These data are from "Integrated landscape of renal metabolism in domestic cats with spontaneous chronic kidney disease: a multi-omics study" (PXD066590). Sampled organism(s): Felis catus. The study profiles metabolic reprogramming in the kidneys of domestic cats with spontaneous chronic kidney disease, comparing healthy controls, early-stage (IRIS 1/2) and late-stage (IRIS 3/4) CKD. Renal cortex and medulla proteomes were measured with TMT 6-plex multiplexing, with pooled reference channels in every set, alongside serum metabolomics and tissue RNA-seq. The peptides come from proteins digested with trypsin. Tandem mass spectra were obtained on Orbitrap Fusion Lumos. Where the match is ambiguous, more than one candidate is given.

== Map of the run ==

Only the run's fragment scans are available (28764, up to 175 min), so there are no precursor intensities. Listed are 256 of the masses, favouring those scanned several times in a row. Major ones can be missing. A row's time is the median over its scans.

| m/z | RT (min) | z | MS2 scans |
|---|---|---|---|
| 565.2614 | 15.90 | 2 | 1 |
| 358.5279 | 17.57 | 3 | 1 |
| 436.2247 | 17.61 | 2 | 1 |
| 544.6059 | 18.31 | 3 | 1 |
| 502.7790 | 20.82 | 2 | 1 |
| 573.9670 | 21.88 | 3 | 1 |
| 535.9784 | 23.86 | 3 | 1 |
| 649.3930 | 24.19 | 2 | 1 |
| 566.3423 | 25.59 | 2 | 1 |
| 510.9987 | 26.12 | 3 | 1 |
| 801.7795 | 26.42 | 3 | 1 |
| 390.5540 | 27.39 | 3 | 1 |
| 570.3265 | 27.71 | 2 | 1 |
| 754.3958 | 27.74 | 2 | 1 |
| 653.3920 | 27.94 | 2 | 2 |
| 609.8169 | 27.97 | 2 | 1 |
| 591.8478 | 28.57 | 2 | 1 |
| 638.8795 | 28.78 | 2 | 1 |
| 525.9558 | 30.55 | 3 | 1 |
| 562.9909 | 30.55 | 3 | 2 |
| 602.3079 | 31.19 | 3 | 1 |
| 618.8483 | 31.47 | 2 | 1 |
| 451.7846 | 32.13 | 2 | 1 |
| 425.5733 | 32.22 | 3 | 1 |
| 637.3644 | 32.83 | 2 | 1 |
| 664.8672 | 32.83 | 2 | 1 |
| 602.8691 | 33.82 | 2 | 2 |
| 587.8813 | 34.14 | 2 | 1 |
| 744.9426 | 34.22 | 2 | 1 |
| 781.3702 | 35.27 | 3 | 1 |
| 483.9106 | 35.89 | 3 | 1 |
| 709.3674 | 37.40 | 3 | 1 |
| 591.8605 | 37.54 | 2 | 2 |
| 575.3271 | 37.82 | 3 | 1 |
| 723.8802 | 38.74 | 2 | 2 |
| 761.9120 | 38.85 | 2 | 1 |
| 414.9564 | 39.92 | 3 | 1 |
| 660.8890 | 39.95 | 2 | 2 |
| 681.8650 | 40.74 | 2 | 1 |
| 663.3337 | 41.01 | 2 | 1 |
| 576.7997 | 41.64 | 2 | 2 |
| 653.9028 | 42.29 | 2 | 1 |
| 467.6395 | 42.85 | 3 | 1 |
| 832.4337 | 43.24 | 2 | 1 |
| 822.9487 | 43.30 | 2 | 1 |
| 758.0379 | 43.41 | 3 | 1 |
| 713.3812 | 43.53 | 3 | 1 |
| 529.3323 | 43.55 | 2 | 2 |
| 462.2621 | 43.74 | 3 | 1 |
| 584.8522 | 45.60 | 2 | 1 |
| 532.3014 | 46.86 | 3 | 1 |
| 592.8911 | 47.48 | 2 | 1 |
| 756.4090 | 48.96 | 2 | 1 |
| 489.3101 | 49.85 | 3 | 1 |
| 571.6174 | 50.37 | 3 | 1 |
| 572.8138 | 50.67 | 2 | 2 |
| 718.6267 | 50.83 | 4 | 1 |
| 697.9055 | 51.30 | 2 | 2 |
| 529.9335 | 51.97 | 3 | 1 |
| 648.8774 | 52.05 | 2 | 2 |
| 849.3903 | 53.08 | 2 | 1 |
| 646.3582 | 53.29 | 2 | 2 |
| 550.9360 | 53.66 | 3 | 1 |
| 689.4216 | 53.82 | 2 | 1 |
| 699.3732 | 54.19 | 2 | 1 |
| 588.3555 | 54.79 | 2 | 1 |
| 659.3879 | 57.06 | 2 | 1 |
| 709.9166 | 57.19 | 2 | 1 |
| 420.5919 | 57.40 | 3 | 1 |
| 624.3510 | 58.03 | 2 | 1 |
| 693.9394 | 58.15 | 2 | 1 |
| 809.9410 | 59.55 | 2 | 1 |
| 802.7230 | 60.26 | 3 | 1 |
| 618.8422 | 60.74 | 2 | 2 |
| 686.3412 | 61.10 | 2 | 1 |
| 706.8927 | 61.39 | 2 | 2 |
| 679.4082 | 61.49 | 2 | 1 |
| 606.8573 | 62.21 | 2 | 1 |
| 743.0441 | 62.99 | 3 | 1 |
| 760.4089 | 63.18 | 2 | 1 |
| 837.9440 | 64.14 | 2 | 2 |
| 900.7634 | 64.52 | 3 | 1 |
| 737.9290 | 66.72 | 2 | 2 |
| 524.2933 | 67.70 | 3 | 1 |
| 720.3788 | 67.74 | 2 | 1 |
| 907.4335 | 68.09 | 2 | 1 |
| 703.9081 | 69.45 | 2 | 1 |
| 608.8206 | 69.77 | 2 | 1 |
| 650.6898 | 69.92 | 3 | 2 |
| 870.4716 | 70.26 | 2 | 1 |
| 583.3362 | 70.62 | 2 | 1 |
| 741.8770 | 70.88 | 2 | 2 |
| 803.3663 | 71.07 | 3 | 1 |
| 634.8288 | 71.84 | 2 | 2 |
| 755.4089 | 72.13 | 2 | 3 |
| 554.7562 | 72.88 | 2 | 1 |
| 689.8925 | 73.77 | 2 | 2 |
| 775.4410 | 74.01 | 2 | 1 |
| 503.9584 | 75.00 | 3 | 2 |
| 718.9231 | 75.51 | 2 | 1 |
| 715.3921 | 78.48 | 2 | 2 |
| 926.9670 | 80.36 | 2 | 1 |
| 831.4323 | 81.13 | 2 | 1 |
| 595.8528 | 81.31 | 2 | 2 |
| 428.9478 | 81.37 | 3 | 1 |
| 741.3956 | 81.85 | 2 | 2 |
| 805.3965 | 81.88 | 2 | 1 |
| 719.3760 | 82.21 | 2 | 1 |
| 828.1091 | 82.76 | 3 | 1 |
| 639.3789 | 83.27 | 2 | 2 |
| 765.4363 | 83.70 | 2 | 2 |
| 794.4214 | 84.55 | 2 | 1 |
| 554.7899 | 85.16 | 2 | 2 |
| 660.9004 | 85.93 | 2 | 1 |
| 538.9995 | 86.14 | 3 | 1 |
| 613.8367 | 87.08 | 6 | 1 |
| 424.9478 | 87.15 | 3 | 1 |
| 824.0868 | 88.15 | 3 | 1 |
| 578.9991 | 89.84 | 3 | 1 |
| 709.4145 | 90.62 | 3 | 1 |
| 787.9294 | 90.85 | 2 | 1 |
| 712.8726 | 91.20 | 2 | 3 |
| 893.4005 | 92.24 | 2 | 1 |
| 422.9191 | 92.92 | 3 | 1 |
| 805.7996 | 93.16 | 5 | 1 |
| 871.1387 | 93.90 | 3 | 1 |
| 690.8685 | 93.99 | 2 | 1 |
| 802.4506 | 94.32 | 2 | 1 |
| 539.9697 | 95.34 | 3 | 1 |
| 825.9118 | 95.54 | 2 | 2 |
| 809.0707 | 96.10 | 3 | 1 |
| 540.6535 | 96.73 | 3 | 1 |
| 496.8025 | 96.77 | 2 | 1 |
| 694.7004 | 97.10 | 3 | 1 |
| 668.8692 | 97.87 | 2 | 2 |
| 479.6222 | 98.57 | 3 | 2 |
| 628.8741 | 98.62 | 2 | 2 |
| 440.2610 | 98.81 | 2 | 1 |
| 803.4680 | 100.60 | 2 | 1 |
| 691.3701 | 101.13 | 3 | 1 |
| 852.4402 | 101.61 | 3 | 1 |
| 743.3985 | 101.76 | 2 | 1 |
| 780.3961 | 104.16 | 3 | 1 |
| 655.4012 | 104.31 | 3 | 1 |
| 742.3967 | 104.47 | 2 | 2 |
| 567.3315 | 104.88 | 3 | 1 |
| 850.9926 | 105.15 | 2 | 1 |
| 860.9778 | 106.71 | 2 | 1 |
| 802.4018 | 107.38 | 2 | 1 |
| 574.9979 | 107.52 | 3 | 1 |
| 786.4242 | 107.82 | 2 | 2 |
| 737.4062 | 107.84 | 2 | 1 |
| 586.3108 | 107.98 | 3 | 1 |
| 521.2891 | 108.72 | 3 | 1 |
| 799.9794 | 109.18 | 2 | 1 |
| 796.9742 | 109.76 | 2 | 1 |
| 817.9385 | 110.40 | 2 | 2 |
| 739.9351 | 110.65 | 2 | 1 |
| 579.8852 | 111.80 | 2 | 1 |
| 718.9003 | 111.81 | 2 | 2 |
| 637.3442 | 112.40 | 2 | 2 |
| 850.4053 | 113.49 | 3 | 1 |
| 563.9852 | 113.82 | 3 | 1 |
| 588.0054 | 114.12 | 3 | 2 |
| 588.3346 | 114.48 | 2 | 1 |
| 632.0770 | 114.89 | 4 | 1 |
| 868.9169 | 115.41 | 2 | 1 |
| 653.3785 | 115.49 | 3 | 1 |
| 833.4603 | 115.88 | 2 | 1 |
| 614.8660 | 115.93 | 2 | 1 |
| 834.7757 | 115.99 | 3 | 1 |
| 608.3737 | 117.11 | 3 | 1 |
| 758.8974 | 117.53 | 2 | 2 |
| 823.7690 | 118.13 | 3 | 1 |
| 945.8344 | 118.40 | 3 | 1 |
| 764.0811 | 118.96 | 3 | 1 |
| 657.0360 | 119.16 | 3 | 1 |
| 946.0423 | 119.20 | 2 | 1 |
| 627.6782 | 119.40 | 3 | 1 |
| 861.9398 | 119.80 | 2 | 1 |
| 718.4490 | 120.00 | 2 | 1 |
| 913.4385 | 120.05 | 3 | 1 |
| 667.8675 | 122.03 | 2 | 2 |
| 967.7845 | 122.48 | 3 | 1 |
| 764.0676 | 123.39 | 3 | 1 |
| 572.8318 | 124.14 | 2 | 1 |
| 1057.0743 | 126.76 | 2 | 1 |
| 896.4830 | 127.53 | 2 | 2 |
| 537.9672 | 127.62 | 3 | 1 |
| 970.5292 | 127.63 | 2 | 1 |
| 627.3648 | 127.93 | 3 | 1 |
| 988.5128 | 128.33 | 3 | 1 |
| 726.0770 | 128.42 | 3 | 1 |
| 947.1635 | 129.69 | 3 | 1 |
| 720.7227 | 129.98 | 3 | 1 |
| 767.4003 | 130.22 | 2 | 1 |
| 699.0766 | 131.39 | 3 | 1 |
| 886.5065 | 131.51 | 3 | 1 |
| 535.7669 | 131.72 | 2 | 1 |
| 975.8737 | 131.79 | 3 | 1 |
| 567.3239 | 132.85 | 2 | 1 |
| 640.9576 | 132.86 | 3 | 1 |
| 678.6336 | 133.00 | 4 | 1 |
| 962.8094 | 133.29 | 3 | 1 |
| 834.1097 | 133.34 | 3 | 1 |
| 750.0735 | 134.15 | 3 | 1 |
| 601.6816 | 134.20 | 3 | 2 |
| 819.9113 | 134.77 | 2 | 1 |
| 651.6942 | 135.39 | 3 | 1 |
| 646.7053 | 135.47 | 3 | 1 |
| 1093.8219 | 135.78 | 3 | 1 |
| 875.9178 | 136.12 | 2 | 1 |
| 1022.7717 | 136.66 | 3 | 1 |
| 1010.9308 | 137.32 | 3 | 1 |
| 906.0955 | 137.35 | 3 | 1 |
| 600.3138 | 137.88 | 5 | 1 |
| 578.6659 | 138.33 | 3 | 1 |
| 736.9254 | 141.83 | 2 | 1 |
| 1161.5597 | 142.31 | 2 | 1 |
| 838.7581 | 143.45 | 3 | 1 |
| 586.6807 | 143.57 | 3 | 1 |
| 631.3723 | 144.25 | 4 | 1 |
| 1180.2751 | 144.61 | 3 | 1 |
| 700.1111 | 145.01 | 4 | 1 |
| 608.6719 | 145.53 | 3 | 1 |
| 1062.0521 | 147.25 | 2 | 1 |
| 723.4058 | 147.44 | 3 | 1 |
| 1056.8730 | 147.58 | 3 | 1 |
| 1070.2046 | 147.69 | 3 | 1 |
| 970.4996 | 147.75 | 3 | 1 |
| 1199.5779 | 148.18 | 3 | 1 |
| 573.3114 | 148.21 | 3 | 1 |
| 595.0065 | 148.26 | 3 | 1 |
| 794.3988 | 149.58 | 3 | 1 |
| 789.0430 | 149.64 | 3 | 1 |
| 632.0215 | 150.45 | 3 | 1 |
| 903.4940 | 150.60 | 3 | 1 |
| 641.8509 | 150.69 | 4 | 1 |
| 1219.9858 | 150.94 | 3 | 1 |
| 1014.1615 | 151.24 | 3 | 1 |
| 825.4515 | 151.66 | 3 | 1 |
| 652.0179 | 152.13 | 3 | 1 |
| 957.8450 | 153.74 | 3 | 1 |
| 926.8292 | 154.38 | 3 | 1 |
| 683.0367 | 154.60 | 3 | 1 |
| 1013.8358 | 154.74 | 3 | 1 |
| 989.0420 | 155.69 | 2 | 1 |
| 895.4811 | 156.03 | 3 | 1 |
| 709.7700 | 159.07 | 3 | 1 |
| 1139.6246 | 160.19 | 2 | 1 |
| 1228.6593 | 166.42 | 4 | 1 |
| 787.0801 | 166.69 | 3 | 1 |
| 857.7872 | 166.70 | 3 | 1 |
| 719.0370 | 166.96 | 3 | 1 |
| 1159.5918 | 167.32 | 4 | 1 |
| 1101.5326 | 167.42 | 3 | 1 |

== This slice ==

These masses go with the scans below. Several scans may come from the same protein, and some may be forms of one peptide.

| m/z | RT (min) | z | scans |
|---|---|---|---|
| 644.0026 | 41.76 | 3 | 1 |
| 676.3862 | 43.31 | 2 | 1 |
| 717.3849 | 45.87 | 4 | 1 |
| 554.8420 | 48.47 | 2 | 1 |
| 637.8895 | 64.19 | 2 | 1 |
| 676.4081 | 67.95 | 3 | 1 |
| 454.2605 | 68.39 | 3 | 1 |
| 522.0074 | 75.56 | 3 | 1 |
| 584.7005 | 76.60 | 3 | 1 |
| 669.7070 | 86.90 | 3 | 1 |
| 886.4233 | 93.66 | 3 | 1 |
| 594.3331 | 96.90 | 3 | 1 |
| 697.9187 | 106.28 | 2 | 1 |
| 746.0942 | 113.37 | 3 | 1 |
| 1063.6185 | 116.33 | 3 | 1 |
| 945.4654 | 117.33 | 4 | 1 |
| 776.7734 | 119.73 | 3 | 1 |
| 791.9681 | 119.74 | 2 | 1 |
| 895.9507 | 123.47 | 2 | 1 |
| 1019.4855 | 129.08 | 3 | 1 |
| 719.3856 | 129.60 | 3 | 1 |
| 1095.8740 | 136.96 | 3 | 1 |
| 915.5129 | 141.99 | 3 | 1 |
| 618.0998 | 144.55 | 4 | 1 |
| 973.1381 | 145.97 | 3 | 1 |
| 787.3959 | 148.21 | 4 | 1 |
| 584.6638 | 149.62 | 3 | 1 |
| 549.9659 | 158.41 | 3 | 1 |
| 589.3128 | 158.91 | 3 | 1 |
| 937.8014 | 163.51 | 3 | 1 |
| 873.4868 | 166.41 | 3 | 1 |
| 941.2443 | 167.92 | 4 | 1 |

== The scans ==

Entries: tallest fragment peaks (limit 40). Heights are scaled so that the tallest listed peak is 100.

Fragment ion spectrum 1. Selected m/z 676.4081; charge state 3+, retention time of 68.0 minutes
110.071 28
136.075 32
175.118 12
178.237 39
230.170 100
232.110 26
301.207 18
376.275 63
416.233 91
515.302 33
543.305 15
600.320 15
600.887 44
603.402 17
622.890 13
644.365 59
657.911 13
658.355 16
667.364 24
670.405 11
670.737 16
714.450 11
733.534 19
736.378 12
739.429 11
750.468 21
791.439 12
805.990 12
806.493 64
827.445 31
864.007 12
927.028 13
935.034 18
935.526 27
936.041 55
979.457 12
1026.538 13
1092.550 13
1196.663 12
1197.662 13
Proposed peptide: (tmt)-ADPSLNPEQLK(tmt)K(tmt) [0.99]
Peak annotations: y(1) (376.275), y(2) (733.534), y(6)(2+) (600.887), y(7)(2+) (657.911), y(8)(2+) (714.450), y(10)(2+) (806.493), y(11)(2+) (864.007), b(1) (301.207), b(2) (416.233), b(4) (600.320), b(6) (827.445), precursor-H2O(3+) (670.405), precursor-NH3(3+) (670.737), tag ion (230.170)

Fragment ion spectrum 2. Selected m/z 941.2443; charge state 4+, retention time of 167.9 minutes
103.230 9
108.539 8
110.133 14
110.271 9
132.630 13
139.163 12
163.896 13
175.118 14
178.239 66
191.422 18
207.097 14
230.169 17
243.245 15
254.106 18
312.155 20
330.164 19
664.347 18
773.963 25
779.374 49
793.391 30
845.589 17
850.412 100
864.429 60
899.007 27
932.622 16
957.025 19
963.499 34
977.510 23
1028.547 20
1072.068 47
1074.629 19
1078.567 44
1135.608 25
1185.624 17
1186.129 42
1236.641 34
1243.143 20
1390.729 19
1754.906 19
Proposed peptide: (tmt)-TAFDEAIAELDTLSEESYK(tmt)DSTLIMQLLR as its M+1 isotope [0.90]
Peak annotations: y(1) (175.118), y(9) (1074.629), y(11)(2+) (773.963), y(13)(2+) (899.007), b(4) (664.347), b(5) (793.391), b(6) (864.429), b(7) (977.510), internal-LDT-H2O (312.155), internal-LDT (330.164), tag ion (230.169)

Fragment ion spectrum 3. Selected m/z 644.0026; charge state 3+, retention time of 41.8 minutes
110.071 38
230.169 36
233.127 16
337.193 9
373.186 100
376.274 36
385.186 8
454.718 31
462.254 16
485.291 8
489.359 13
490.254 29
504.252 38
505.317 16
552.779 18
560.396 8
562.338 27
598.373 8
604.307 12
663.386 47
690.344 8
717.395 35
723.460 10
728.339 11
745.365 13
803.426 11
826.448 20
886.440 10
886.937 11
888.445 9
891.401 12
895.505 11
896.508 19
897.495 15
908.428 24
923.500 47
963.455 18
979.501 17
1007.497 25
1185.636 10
Proposed peptide: (tmt)-DREDYVPYTGEK(tmt) [0.99]
Peak annotations: y(1) (376.274), y(2) (505.317), y(3) (562.338), y(4) (663.386), y(5) (826.448), y(6) (923.500), y(6)(2+) (462.254), y(8) (1185.636), b(4) (745.365), b(4)(2+) (373.186), b(5) (908.428), b(5)(2+) (454.718), b(6) (1007.497), b(6)(2+) (504.252), b(7)(2+) (552.779), b(4)-NH3 (728.339), b(5)-NH3 (891.401), a(6) (979.501), tag ion (230.169)

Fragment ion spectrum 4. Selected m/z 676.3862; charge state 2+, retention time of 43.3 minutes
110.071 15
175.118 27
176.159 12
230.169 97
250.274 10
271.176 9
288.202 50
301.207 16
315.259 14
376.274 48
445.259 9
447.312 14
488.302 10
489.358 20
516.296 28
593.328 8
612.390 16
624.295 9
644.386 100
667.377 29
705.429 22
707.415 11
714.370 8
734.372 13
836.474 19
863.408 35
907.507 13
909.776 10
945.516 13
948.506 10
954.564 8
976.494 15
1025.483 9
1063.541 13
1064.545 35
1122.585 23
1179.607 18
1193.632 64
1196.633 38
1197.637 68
Proposed peptide: (tmt)-TNAMSEIK(tmt) [0.99]
Peak annotations: y(1) (376.274), y(2) (489.358), y(4) (705.429), y(5) (836.474), y(6) (907.507), b(2) (445.259), b(3) (516.296), b(5) (734.372), b(6) (863.408), b(7) (976.494), a(3) (488.302), precursor-H2O(2+) (667.377), tag ion (230.169)

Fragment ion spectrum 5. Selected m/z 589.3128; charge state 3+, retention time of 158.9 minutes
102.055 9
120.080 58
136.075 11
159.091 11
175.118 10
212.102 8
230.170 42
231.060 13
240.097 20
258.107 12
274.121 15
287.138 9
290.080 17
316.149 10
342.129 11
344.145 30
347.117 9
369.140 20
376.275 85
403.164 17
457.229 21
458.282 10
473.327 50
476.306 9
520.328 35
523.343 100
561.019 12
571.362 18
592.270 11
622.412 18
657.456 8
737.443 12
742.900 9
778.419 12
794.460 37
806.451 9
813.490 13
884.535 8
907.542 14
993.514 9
Proposed peptide: DDLIIC(cam)EIGDVFK(tmt) [0.99]
Peak annotations: y(1) (376.275), y(2) (523.343), y(3) (622.412), y(4) (737.443), y(5) (794.460), y(6) (907.542), b(2) (231.060), b(3) (344.145), b(4) (457.229), a(3) (316.149), internal-IC(cam) (274.121), internal-C(cam)E (290.080), internal-IC(cam)E (403.164), imm. E (102.055), imm. F (120.080), tag ion (230.170)

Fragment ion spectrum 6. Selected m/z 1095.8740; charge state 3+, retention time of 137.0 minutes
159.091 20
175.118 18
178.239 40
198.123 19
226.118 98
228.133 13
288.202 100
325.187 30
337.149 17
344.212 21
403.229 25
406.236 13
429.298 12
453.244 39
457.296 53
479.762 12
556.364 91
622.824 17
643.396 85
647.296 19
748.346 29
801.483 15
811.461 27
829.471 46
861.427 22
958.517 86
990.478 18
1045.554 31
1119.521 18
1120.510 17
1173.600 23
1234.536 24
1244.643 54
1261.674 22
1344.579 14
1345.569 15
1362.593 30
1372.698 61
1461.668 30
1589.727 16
Proposed peptide: (tmt)-NLVSWESQAQPQVQVQDEEITEDDLR [0.99]
Peak annotations: y(1) (175.118), y(2) (288.202), y(3) (403.229), y(5) (647.296), y(6) (748.346), y(7) (861.427), y(8) (990.478), y(9) (1119.521), y(10) (1234.536), y(11) (1362.593), y(12) (1461.668), y(13) (1589.727), b(1) (344.212), b(2) (457.296), b(3) (556.364), b(4) (643.396), b(5) (829.471), b(6) (958.517), b(7) (1045.554), b(8) (1173.600), b(9) (1244.643), b(10) (1372.698), y(11)-H2O (1344.579), y(11)-NH3 (1345.569), b(5)-H2O (811.461), a(2) (429.298), a(5) (801.483), internal-QP-CO (198.123), internal-QP (226.118), internal-QV (228.133), internal-PQV (325.187), internal-QPQV (453.244), imm. W (159.091)

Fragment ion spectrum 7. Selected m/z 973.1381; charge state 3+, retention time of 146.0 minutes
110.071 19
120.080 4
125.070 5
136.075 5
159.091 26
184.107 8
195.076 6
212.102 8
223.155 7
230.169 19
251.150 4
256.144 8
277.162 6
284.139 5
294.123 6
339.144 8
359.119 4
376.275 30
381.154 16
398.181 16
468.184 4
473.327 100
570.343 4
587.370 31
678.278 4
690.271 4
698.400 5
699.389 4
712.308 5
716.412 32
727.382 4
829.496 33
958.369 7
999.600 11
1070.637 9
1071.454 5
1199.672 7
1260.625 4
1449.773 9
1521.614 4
Proposed peptide: NPWSMDENLMHISYEAGILENPK(tmt) [0.99]
Peak annotations: y(1) (376.275), y(2) (473.327), y(3) (587.370), y(4) (716.412), y(5) (829.496), y(7) (999.600), y(8) (1070.637), y(9) (1199.672), y(11) (1449.773), y(20)(2+) (1260.625), b(2) (212.102), b(3) (398.181), b(11)(2+) (678.278), y(3)-NH3 (570.343), y(4)-H2O (698.400), y(4)-NH3 (699.389), b(2)-NH3 (195.076), b(3)-NH3 (381.154), b(4)-NH3 (468.184), a(2) (184.107), internal-HI-CO (223.155), internal-HI (251.150), internal-PW-CO (256.144), internal-PW (284.139), internal-DEN (359.119), imm. H (110.071), imm. Y (136.075), imm. W (159.091), tag ion (230.169)

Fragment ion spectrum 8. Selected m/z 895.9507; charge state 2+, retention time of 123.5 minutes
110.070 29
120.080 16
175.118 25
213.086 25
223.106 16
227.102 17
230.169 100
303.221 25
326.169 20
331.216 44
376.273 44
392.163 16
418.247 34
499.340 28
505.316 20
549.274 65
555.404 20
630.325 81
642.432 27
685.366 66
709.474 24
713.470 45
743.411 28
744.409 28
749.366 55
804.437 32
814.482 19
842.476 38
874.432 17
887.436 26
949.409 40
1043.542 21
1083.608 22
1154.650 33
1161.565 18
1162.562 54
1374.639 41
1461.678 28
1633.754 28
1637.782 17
Proposed peptide: (tmt)-TSPDLVPMGDWTSR [0.99]
Peak annotations: y(1) (175.118), y(4) (549.274), y(8) (949.409), y(10) (1161.565), b(1) (331.216), b(2) (418.247), b(4) (630.325), b(5) (743.411), b(6) (842.476), a(1) (303.221), a(6) (814.482), precursor-NH3(2+) (887.436), internal-PDL (326.169), tag ion (230.169)

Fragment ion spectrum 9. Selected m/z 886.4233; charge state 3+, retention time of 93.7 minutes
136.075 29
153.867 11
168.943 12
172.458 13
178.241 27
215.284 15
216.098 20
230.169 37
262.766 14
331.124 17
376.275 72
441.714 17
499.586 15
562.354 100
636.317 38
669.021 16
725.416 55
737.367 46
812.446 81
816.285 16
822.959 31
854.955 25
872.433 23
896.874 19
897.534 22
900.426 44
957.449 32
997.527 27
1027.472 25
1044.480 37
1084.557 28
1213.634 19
Proposed peptide: (tmt)-QYDTYGSAGSDAGASGQSYWK(tmt) [0.99]
Peak annotations: y(1) (376.275), y(2) (562.354), y(3) (725.416), y(4) (812.446), y(6) (997.527), y(7) (1084.557), b(3) (636.317), b(4) (737.367), b(5) (900.426), b(6) (957.449), b(7) (1044.480), a(5) (872.433), internal-QS (216.098), internal-AGSD (331.124), imm. Y (136.075), tag ion (230.169)

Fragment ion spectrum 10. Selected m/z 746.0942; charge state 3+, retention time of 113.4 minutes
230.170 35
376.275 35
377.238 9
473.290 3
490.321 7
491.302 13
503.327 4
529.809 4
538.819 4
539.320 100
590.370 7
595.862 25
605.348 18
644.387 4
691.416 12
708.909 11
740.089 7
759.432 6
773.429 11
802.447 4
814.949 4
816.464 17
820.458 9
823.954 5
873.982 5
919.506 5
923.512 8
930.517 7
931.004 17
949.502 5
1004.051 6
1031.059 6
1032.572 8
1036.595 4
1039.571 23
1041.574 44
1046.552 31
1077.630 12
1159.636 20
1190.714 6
Proposed peptide: (tmt)-FLDK(tmt)DLPEETVDK(tmt) [0.99]
Peak annotations: y(1) (376.275), y(2) (491.302), y(3) (590.370), y(4) (691.416), y(5) (820.458), y(6) (949.502), y(7) (1046.552), y(8) (1159.636), y(10)(2+) (816.464), y(11)(2+) (873.982), y(12)(2+) (930.517), b(1) (377.238), b(2) (490.321), b(3) (605.348), b(5) (1077.630), b(5)(2+) (539.320), b(6) (1190.714), b(6)(2+) (595.862), b(7)(2+) (644.387), b(8)(2+) (708.909), b(9)(2+) (773.429), b(10)(2+) (823.954), b(12)(2+) (931.004), y(2)-H2O (473.290), y(5)-H2O (802.447), b(10)-H2O(2+) (814.949), precursor-H2O(3+) (740.089), tag ion (230.170)

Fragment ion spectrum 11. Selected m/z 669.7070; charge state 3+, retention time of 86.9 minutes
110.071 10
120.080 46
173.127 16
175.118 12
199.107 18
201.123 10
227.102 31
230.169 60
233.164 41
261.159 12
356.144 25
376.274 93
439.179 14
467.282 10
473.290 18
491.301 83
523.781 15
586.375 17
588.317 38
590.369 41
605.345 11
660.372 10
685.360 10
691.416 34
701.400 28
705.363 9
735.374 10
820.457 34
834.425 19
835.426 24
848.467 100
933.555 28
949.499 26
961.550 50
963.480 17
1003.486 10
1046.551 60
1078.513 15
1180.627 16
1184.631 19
Against scan 10, the neutral mass is about 229.16 Da lighter. Recurring here: scan 10's y(1), y(2), y(3), y(4), y(5), y(6) and y(7). Shifted by that mass: that scan's b(2) to 261.159, b(5) to 848.467, b(6) to 961.550.
Proposed peptide: FLDK(tmt)DLPEETVDK(tmt) [0.99]
Peak annotations: y(1) (376.274), y(2) (491.301), y(3) (590.369), y(4) (691.416), y(5) (820.457), y(6) (949.499), y(7) (1046.551), y(7)(2+) (523.781), b(2) (261.159), b(5) (848.467), b(6) (961.550), y(2)-H2O (473.290), a(2) (233.164), a(6) (933.555), internal-TV-CO (173.127), internal-PE-CO (199.107), internal-TV (201.123), internal-PE (227.102), internal-PEE (356.144), internal-LDK(tmt) (586.375), internal-DK(tmt)D (588.317), internal-LDK(tmt)D (701.400), imm. F (120.080), tag ion (230.169)

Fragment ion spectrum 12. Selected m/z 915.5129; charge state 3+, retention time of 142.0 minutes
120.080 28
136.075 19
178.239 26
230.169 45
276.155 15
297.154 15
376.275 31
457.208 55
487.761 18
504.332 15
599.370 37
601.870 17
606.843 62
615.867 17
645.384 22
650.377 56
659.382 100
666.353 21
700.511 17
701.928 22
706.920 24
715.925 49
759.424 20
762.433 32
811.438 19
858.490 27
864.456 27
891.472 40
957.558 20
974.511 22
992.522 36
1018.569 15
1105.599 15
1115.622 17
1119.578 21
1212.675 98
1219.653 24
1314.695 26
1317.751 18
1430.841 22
Proposed peptide: (tmt)-AQGLYETINVTIPPGIQTDQK(tmt) [0.99]
Peak annotations: y(1) (376.275), y(2) (504.332), y(7) (1018.569), y(8) (1115.622), y(9) (1212.675), y(9)(2+) (606.843), b(4) (599.370), b(5) (762.433), b(6) (891.472), b(7) (992.522), b(8) (1105.599), b(9) (1219.653), b(7)-H2O (974.511), imm. Y (136.075), tag ion (230.169)

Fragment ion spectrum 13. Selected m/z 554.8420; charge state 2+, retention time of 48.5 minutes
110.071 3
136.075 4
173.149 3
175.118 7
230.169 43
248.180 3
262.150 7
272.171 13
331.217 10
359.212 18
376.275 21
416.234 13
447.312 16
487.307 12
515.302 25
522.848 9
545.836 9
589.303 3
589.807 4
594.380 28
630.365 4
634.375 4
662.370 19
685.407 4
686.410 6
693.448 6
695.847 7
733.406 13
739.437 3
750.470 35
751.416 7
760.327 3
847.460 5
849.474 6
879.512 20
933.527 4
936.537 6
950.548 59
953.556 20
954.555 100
Proposed peptide: none found

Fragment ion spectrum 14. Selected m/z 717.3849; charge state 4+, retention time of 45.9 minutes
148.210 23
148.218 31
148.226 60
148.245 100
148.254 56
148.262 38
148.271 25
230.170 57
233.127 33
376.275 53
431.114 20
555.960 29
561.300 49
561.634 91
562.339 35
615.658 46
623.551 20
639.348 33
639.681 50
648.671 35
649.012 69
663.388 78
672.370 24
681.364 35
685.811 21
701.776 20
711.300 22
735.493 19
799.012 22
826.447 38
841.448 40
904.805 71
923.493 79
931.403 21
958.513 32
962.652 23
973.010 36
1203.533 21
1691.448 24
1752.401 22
Against scan 3, this peptide measures about 936.52 Da heavier. Recurring here: that scan's y(1), y(3), y(4), y(5) and y(6). Moved by the same mass, divided by the ion's charge: scan 3's b(4)(2+) to 841.448 (b(10)(2+) here).
Proposed peptide: (tmt)-EALEHK(tmt)DREDYVPYTGEK(tmt) [0.90]
Peak annotations: y(1) (376.275), y(3) (562.339), y(4) (663.388), y(5) (826.447), y(6) (923.493), b(4) (672.370), b(10)(2+) (841.448), b(10)(3+) (561.300), b(11)(3+) (615.658), b(12)(3+) (648.671), tag ion (230.170), b(10)(3+) 13C (561.634)

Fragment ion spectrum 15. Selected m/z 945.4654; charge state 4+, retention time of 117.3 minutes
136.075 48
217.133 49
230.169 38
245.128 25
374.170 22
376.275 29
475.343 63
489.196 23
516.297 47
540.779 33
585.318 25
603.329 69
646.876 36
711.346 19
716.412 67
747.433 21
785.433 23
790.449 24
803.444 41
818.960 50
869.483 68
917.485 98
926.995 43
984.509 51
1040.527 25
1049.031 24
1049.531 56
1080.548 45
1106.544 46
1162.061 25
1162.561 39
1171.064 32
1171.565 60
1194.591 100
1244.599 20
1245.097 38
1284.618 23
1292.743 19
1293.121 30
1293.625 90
Proposed peptide: (tmt)-SAQSLSNYNPFEDEDDTGSTVSEK(tmt)EDVK(tmt) [0.99]
Peak annotations: y(1) (376.275), y(2) (475.343), y(7) (1292.743), y(7)(2+) (646.876), y(10)(2+) (790.449), y(11)(2+) (818.960), y(12)(2+) (869.483), y(13)(2+) (926.995), y(14)(2+) (984.509), y(15)(2+) (1049.031), y(16)(2+) (1106.544), y(17)(2+) (1171.064), y(18)(2+) (1244.599), y(19)(2+) (1293.121), b(3) (516.297), b(4) (603.329), b(5) (716.412), b(6) (803.444), b(7) (917.485), b(8) (1080.548), b(9) (1194.591), y(15)-NH3(2+) (1040.527), y(17)-H2O(2+) (1162.061), y(17)-NH3(2+) (1162.561), y(19)-NH3(2+) (1284.618), b(4)-H2O (585.318), b(6)-H2O (785.433), internal-PF-CO (217.133), internal-PF (245.128), internal-PFE (374.170), internal-PFED (489.196), imm. Y (136.075), tag ion (230.169), y(15)(2+) 13C (1049.531), y(17)(2+) 13C (1171.565), y(18)(2+) 13C (1245.097), y(19)(2+) 13C (1293.625)

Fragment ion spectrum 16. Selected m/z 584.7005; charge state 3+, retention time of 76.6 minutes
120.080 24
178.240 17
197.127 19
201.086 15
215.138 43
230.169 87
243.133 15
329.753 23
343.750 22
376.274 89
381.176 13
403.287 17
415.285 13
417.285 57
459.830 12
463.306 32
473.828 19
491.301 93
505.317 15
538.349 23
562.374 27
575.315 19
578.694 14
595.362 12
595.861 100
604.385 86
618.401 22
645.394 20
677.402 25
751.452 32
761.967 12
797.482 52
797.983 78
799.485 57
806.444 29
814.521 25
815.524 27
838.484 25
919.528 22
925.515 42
Proposed peptide: (tmt)-K(tmt)VFIEDVSK(tmt) [0.99]
Peak annotations: y(1) (376.274), y(2) (463.306), y(3) (562.374), y(4) (677.402), y(5) (806.444), y(6) (919.528), b(2)(2+) (343.750), b(3)(2+) (417.285), b(4)(2+) (473.828), b(5)(2+) (538.349), b(6)(2+) (595.861), b(7)(2+) (645.394), precursor-H2O(3+) (578.694), imm. F (120.080), tag ion (230.169)

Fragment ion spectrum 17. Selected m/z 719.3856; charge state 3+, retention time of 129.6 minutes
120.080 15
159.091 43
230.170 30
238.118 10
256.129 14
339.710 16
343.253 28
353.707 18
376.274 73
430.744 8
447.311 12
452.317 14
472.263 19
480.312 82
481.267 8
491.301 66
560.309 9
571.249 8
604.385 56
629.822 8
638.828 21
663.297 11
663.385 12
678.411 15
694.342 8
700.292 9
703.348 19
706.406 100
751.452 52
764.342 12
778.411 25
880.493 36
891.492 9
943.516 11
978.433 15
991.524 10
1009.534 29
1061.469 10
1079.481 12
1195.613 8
Proposed peptide: (tmt)-LHPEPGTWEEFLDK(tmt) [0.99]
Peak annotations: y(1) (376.274), y(2) (491.301), y(3) (604.385), y(4) (751.452), y(5) (880.493), y(6) (1009.534), y(7) (1195.613), b(1) (343.253), b(2) (480.312), b(4) (706.406), b(4)(2+) (353.707), b(6)(2+) (430.744), b(7)(2+) (481.267), b(9)(2+) (638.828), b(10)(2+) (703.348), y(6)-H2O (991.524), b(7)-H2O (943.516), b(7)-H2O(2+) (472.263), b(9)-H2O(2+) (629.822), b(10)-H2O(2+) (694.342), a(2) (452.317), a(4) (678.411), internal-PGT-H2O (238.118), internal-PGT (256.129), internal-PGTWE (571.249), internal-PGTWEE (700.292), imm. F (120.080), imm. W (159.091), tag ion (230.170)

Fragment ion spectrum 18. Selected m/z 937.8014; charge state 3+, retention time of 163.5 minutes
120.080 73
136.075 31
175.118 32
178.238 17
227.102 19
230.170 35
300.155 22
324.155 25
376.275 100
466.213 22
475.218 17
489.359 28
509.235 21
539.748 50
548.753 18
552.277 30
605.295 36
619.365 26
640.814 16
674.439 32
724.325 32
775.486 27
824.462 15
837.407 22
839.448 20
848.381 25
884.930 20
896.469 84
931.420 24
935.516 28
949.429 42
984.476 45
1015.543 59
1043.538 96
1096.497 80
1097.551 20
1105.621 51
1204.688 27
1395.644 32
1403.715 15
Proposed peptide: (tmt)-LFEYGGFPPEANYLFLGDYVDR [0.90]
Peak annotations: y(1) (175.118), y(4) (552.277), y(6) (724.325), y(7) (837.407), y(8) (984.476), y(9) (1097.551), y(15)(2+) (884.930), b(3) (619.365), b(5) (839.448), b(6) (896.469), b(7) (1043.538), a(7) (1015.543), internal-PPE (324.155), internal-PPEAN (509.235), imm. F (120.080), imm. Y (136.075), tag ion (230.170)

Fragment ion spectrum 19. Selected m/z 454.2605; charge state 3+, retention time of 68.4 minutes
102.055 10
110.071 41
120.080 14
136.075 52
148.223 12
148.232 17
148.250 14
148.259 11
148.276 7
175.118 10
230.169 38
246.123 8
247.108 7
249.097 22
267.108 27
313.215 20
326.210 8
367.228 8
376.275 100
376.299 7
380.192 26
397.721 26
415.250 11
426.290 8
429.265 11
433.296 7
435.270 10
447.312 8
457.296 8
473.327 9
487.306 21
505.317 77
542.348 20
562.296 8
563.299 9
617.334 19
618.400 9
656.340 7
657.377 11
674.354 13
Proposed peptide: EHLLSYLEK(tmt) [0.99]
Peak annotations: y(1) (376.275), y(2) (505.317), y(3) (618.400), b(2) (267.108), b(3) (380.192), y(2)-H2O (487.306), b(2)-H2O (249.097), b(5)-H2O (562.296), a(1) (102.055), imm. H (110.071), imm. Y (136.075), tag ion (230.169)

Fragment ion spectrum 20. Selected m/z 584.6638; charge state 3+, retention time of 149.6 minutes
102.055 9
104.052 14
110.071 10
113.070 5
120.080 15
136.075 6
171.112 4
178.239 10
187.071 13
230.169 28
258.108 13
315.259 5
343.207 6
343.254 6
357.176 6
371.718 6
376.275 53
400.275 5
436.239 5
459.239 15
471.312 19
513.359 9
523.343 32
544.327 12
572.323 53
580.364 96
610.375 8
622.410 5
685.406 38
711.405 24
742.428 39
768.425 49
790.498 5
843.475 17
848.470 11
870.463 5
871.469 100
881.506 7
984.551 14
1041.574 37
Proposed peptide: (tmt)-DNLLGELGMGFK(tmt) [0.99]
Peak annotations: y(1) (376.275), y(2) (523.343), y(3) (580.364), y(4) (711.405), y(5) (768.425), y(6) (881.506), b(2) (459.239), b(3) (572.323), b(4) (685.406), b(5) (742.428), b(6) (871.469), b(7) (984.551), b(8) (1041.574), a(3) (544.327), a(6) (843.475), internal-LG (171.112), internal-GE (187.071), internal-GELG (357.176), imm. E (102.055), imm. M (104.052), imm. F (120.080), tag ion (230.169)

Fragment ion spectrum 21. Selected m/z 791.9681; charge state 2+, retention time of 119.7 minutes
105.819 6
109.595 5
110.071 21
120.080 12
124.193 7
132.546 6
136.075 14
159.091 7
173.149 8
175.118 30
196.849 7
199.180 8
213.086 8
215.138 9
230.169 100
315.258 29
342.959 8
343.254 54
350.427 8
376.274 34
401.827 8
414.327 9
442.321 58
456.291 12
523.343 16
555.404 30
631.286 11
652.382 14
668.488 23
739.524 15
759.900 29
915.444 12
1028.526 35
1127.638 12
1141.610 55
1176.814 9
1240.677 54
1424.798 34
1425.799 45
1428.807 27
Proposed peptide: (tmt)-LVILANNC(cam)PALR [0.99]
Peak annotations: y(1) (175.118), y(4) (456.291), y(8) (915.444), y(9) (1028.526), y(10) (1141.610), y(11) (1240.677), b(1) (343.254), b(2) (442.321), b(3) (555.404), b(4) (668.488), b(5) (739.524), b(8) (1127.638), a(1) (315.258), a(2) (414.327), tag ion (230.169)

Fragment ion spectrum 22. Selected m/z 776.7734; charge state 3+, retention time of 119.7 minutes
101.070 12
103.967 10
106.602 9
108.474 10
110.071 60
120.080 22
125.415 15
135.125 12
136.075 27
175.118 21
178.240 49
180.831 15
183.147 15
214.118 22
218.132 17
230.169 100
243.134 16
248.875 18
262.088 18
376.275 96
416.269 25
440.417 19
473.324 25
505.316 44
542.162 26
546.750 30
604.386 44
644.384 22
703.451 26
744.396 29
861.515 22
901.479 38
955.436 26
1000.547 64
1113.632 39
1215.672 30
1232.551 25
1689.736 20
Proposed peptide: (tmt)-SVVEEQVLPGAESAVVEK(tmt) [0.99]
Peak annotations: y(1) (376.275), y(2) (505.316), y(3) (604.386), y(4) (703.451), y(6) (861.515), y(10) (1215.672), b(2) (416.269), b(4) (644.384), b(6) (901.479), b(7) (1000.547), b(8) (1113.632), imm. Q (101.070), tag ion (230.169)

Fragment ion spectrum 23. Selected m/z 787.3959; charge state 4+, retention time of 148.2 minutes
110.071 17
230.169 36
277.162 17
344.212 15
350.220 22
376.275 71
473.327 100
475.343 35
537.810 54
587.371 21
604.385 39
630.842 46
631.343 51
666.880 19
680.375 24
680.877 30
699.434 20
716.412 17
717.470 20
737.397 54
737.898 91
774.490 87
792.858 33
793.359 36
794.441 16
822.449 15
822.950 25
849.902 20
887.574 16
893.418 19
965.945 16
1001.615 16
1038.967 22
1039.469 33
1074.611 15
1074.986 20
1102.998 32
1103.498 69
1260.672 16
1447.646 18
Compared with scan 7, this peptide measures about 229.16 Da heavier. Recurring here: scan 7's y(1), y(2), y(3) and y(4). Moved by the same mass, divided by the ion's charge: scan 7's b(11)(2+) to 792.858.
Proposed peptide: (tmt)-NPWSMDENLMHISYEAGILENPK(tmt) [0.90]
Peak annotations: y(1) (376.275), y(2) (473.327), y(3) (587.371), y(4) (716.412), b(1) (344.212), b(10) (1447.646), b(11)(2+) (792.858), b(15)(2+) (1038.967), b(17)(2+) (1102.998), imm. H (110.071), tag ion (230.169), b(11)(2+) 13C (793.359), b(15)(2+) 13C (1039.469), b(17)(2+) 13C (1103.498)

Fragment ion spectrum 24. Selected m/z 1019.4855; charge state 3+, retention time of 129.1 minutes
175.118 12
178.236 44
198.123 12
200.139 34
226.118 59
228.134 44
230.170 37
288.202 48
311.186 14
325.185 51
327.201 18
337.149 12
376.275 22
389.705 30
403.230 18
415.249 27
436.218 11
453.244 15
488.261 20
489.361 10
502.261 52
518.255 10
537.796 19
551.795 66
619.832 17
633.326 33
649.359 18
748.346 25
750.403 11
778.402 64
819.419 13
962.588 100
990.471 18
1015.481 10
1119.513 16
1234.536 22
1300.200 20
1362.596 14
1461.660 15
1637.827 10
Compared with scan 6, the neutral mass is about 229.17 Da lighter. Recurring here: that scan's y(2), y(3), y(6), y(8), y(9), y(10), y(11) and y(12). Moved by the same mass: that scan's b(2) to 228.134, b(3) to 327.201, b(9) to 1015.481.
Proposed peptide: NLVSWESQAQPQVQVQDEEITEDDLR [0.99]
Peak annotations: y(1) (175.118), y(2) (288.202), y(3) (403.230), y(4) (518.255), y(6) (748.346), y(8) (990.471), y(9) (1119.513), y(10) (1234.536), y(11) (1362.596), y(12) (1461.660), b(2) (228.134), b(3) (327.201), b(9) (1015.481), a(2) (200.139), internal-PQV (325.185), internal-QPQV (453.244)

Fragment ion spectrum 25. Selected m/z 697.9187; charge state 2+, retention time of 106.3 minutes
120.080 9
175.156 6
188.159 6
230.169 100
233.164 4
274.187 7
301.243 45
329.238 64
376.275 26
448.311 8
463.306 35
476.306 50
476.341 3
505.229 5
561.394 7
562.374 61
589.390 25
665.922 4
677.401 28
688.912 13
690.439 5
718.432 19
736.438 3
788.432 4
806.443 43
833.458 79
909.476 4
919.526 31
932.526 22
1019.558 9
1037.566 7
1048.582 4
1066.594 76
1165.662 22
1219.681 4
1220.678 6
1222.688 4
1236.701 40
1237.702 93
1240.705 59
Against scan 16, this peptide measures about 357.26 Da lighter. The peaks in common include that scan's y(1), y(2), y(3), y(4), y(5) and y(6).
Proposed peptide: (tmt)-VFIEDVSK(tmt) [0.99]
Peak annotations: y(1) (376.275), y(2) (463.306), y(3) (562.374), y(4) (677.401), y(5) (806.443), y(6) (919.526), y(7) (1066.594), b(1) (329.238), b(2) (476.306), b(3) (589.390), b(4) (718.432), b(5) (833.458), b(6) (932.526), b(7) (1019.558), y(5)-H2O (788.432), y(7)-H2O (1048.582), a(1) (301.243), a(2) (448.311), a(3) (561.394), a(4) (690.439), precursor-H2O(2+) (688.912), internal-FIED (505.229), imm. F (120.080), tag ion (230.169)

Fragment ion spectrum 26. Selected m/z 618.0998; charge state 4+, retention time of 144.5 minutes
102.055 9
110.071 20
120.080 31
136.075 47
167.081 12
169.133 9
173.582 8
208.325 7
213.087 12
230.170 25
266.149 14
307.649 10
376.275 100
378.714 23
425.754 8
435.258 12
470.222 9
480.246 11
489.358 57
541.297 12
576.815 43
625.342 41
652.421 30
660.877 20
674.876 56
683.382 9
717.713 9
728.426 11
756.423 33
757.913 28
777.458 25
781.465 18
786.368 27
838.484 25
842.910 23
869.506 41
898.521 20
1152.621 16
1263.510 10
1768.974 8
Proposed peptide: (tmt)-EFLHLPDAPVPSVGEYLK(tmt) [0.99]
Peak annotations: y(1) (376.275), y(2) (489.358), y(3) (652.421), y(4) (781.465), y(5) (838.484), b(4) (756.423), b(4)(2+) (378.714), b(5) (869.506), b(5)(2+) (435.258), b(7)(2+) (541.297), b(8) (1152.621), b(8)(2+) (576.815), b(9)(2+) (625.342), b(10)(2+) (674.876), b(12)-H2O(2+) (757.913), a(4) (728.426), internal-PD (213.087), internal-PSVGE (470.222), internal-PDAPV (480.246), imm. E (102.055), imm. H (110.071), imm. F (120.080), imm. Y (136.075), tag ion (230.170)

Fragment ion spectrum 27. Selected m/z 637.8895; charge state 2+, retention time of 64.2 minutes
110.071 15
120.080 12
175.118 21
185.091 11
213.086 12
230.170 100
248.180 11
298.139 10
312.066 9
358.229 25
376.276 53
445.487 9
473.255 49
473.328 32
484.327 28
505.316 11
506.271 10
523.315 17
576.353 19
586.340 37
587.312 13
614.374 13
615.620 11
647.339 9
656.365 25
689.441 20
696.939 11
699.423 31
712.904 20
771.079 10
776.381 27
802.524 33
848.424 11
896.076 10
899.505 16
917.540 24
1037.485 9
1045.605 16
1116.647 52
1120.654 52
Proposed peptide: (tmt)-QDILAEK(tmt) [0.99]
Peak annotations: y(1) (376.276), y(2) (505.316), y(3) (576.353), y(4) (689.441), y(5) (802.524), b(1) (358.229), b(2) (473.255), b(3) (586.340), b(4) (699.423), b(6) (899.505), tag ion (230.170)

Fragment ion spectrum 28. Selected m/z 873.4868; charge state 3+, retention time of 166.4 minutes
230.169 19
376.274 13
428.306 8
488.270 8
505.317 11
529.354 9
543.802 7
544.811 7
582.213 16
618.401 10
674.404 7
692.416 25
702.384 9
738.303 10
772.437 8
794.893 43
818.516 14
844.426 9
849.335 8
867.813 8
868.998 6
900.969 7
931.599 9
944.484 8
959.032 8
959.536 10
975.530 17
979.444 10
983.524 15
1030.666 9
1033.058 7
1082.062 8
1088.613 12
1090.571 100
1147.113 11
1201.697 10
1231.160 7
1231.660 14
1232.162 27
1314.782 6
Proposed peptide: (tmt)-IETELRDIC(cam)NDVLSLLEK(tmt) [0.99]
Peak annotations: y(1) (376.274), y(2) (505.317), y(3) (618.401), y(5) (818.516), y(6) (931.599), y(7) (1030.666), y(14)(2+) (959.032), b(4) (702.384), b(7)(2+) (543.802), b(11)(2+) (794.893), b(12)(2+) (844.426), b(13)(2+) (900.969), b(14)(2+) (944.484), precursor-NH3(3+) (867.813), tag ion (230.169), y(14)(2+) 13C (959.536)

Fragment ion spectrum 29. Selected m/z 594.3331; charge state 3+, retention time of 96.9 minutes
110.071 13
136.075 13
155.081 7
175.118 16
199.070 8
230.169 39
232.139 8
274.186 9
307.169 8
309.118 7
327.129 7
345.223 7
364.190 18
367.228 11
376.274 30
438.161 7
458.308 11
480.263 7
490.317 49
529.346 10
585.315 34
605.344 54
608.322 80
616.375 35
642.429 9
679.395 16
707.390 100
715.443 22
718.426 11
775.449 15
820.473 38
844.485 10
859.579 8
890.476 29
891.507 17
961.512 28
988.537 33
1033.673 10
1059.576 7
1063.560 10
Proposed peptide: (tmt)-YSQVLADGLDNK(tmt) [0.99]
Peak annotations: y(1) (376.274), y(2) (490.317), y(3) (605.344), y(4) (718.426), y(5) (775.449), y(6) (890.476), y(7) (961.512), b(2) (480.263), b(3) (608.322), b(4) (707.390), b(5) (820.473), b(6) (891.507), b(8) (1063.560), a(4) (679.395), imm. Y (136.075), tag ion (230.169)

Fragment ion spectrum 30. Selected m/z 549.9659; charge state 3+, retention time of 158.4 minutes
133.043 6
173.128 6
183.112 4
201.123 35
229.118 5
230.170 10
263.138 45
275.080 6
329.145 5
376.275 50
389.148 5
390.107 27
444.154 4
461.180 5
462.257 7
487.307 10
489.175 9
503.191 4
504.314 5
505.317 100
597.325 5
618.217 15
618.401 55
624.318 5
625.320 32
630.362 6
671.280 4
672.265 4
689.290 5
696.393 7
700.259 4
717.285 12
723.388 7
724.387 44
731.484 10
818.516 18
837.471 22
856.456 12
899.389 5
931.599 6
Relative to scan 28, this peptide measures about 970.56 Da lighter. Recurring here: scan 28's y(1), y(2), y(3), y(5) and y(6).
Proposed peptide: DIC(cam)NDVLSLLEK(tmt) [0.99]
Peak annotations: y(1) (376.275), y(2) (505.317), y(3) (618.401), y(4) (731.484), y(5) (818.516), y(6) (931.599), b(2) (229.118), b(3) (389.148), b(4) (503.191), b(5) (618.217), b(6) (717.285), y(2)-H2O (487.307), b(6)-NH3 (700.259), b(8)-H2O (899.389), a(2) (201.123), a(6) (689.290), internal-C(cam)N (275.080), internal-NDV (329.145), internal-C(cam)ND (390.107), internal-C(cam)NDV (489.175), imm. C(cam) (133.043), tag ion (230.170)

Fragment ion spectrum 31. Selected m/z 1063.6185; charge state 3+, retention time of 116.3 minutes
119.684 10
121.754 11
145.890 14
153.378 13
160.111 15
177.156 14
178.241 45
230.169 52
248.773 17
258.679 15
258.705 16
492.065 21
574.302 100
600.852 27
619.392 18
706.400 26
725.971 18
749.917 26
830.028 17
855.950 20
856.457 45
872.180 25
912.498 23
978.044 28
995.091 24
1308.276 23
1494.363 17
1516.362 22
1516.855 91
Proposed peptide: (tmt)-TQDPTK(tmt)APNSPDILEIEFK(tmt)K(tmt) as its M+1 isotope [0.90]
Peak annotations: y(17)(3+) (872.180), b(3) (574.302), b(7)(2+) (600.852), b(9)(2+) (706.400), b(10)(2+) (749.917), b(12)(2+) (855.950), b(13)(2+) (912.498), tag ion (230.169), b(12)(2+) 13C (856.457)

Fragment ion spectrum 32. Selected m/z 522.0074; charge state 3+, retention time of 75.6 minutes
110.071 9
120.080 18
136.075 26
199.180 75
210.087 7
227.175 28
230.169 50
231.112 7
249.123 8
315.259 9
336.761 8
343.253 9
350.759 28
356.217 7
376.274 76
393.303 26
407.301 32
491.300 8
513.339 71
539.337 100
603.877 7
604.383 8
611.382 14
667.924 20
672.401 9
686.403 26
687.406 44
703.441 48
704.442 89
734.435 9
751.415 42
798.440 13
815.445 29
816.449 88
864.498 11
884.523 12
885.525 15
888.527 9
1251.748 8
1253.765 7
Proposed peptide: (tmt)-LK(tmt)LPDYK(tmt) [0.99]
Peak annotations: y(1) (376.274), y(2) (539.337), y(4) (751.415), y(5) (864.498), y(6)(2+) (611.382), b(1) (343.253), b(2)(2+) (350.759), b(3)(2+) (407.301), b(5)(2+) (513.339), a(1) (315.259), imm. Y (136.075), tag ion (230.169)

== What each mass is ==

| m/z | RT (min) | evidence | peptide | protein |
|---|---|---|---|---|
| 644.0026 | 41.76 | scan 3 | (tmt)-DREDYVPYTGEK(tmt) | TMOD3 |
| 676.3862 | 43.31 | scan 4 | (tmt)-TNAMSEIK(tmt) | Drebrin like (A0ABI7X5Z9) |
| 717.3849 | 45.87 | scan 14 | (tmt)-EALEHK(tmt)DREDYVPYTGEK(tmt) | TMOD3 |
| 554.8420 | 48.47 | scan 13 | not assigned | - |
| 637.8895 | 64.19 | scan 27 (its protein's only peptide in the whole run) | (tmt)-QDILAEK(tmt) | ZNF114 (rests on one peptide) |
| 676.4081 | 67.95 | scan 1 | (tmt)-ADPSLNPEQLK(tmt)K(tmt) | PACSIN2 |
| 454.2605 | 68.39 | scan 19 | EHLLSYLEK(tmt) | TMOD3 |
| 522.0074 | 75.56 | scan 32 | (tmt)-LK(tmt)LPDYK(tmt) | NDUFB3 |
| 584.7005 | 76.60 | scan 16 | (tmt)-K(tmt)VFIEDVSK(tmt) | ASS1 |
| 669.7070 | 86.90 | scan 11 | FLDK(tmt)DLPEETVDK(tmt) | Sulfotransferase (A0ABI7X3L8) |
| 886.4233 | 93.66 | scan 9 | (tmt)-QYDTYGSAGSDAGASGQSYWK(tmt) | DNAJA3 |
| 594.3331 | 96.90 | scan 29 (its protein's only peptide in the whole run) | (tmt)-YSQVLADGLDNK(tmt) | Small ribosomal subunit protein uS13 (A0ABI7VRD2) (rests on one peptide) |
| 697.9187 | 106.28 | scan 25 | (tmt)-VFIEDVSK(tmt) | ASS1 |
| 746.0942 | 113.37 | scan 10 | (tmt)-FLDK(tmt)DLPEETVDK(tmt) | Sulfotransferase (A0ABI7X3L8) |
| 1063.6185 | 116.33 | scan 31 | (tmt)-TQDPTK(tmt)APNSPDILEIEFK(tmt)K(tmt) as its M+1 isotope | ASS1 |
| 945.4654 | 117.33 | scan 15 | (tmt)-SAQSLSNYNPFEDEDDTGSTVSEK(tmt)EDVK(tmt) | PACSIN2 |
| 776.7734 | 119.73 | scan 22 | (tmt)-SVVEEQVLPGAESAVVEK(tmt) | PCLO |
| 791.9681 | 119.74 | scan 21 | (tmt)-LVILANNC(cam)PALR | RPL30 |
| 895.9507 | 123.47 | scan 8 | (tmt)-TSPDLVPMGDWTSR | AP2A2 |
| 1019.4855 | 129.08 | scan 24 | NLVSWESQAQPQVQVQDEEITEDDLR | STX7 |
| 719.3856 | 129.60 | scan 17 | (tmt)-LHPEPGTWEEFLDK(tmt) | Sulfotransferase (A0ABI7X3L8) |
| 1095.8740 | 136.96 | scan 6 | (tmt)-NLVSWESQAQPQVQVQDEEITEDDLR | STX7 |
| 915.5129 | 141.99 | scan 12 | (tmt)-AQGLYETINVTIPPGIQTDQK(tmt) | DNAJA3 |
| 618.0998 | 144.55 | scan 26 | (tmt)-EFLHLPDAPVPSVGEYLK(tmt) | PAOX |
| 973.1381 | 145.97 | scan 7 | NPWSMDENLMHISYEAGILENPK(tmt) | ASS1 |
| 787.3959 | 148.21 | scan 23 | (tmt)-NPWSMDENLMHISYEAGILENPK(tmt) | ASS1 |
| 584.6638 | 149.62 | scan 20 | (tmt)-DNLLGELGMGFK(tmt) | ACADS |
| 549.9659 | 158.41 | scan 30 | DIC(cam)NDVLSLLEK(tmt) | YWHAZ |
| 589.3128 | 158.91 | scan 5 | DDLIIC(cam)EIGDVFK(tmt) | SAMM50 |
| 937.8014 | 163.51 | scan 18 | (tmt)-LFEYGGFPPEANYLFLGDYVDR | PPP1CB |
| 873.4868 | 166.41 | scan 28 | (tmt)-IETELRDIC(cam)NDVLSLLEK(tmt) | YWHAZ |
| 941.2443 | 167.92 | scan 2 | (tmt)-TAFDEAIAELDTLSEESYK(tmt)DSTLIMQLLR as its M+1 isotope | YWHAZ |

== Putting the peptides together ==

- Scans 1 and 15: 2 peptides of Protein kinase C and casein kinase substrate in neurons 2 (PACSIN2, A0ABI7Y6R8). These scans cover residues 233-244 and 409-436 of its 541 residues.
- Scans 2, 28 and 30: 3 peptides of 14-3-3 domain-containing protein (YWHAZ, A0ABI7YZZ8). These scans cover residues 86-103 and 203-231 of its 247 residues.
- Scans 3, 14 and 19: 3 peptides of Tropomodulin 3 (TMOD3, A0ABI7ZNA3). These scans cover residues 67-93 of its 352 residues.
- Scans 7, 16, 23, 25 and 31: 4 peptides of argininosuccinate synthase (ASS1, A0ABI7Y4R5). These scans cover residues 109-117, 228-250 and 261-280 of its 463 residues.
- Scans 9 and 12: 2 peptides of DnaJ heat shock protein family (Hsp40) member A3 (DNAJA3, A0ABI7WH61). These scans cover residues 153-173 and 363-383 of its 478 residues.
- Scans 10, 11 and 17: 2 peptides of Sulfotransferase (LOC101086557, A0ABI7X3L8). These scans cover residues 148-161 and 210-222 of its 295 residues.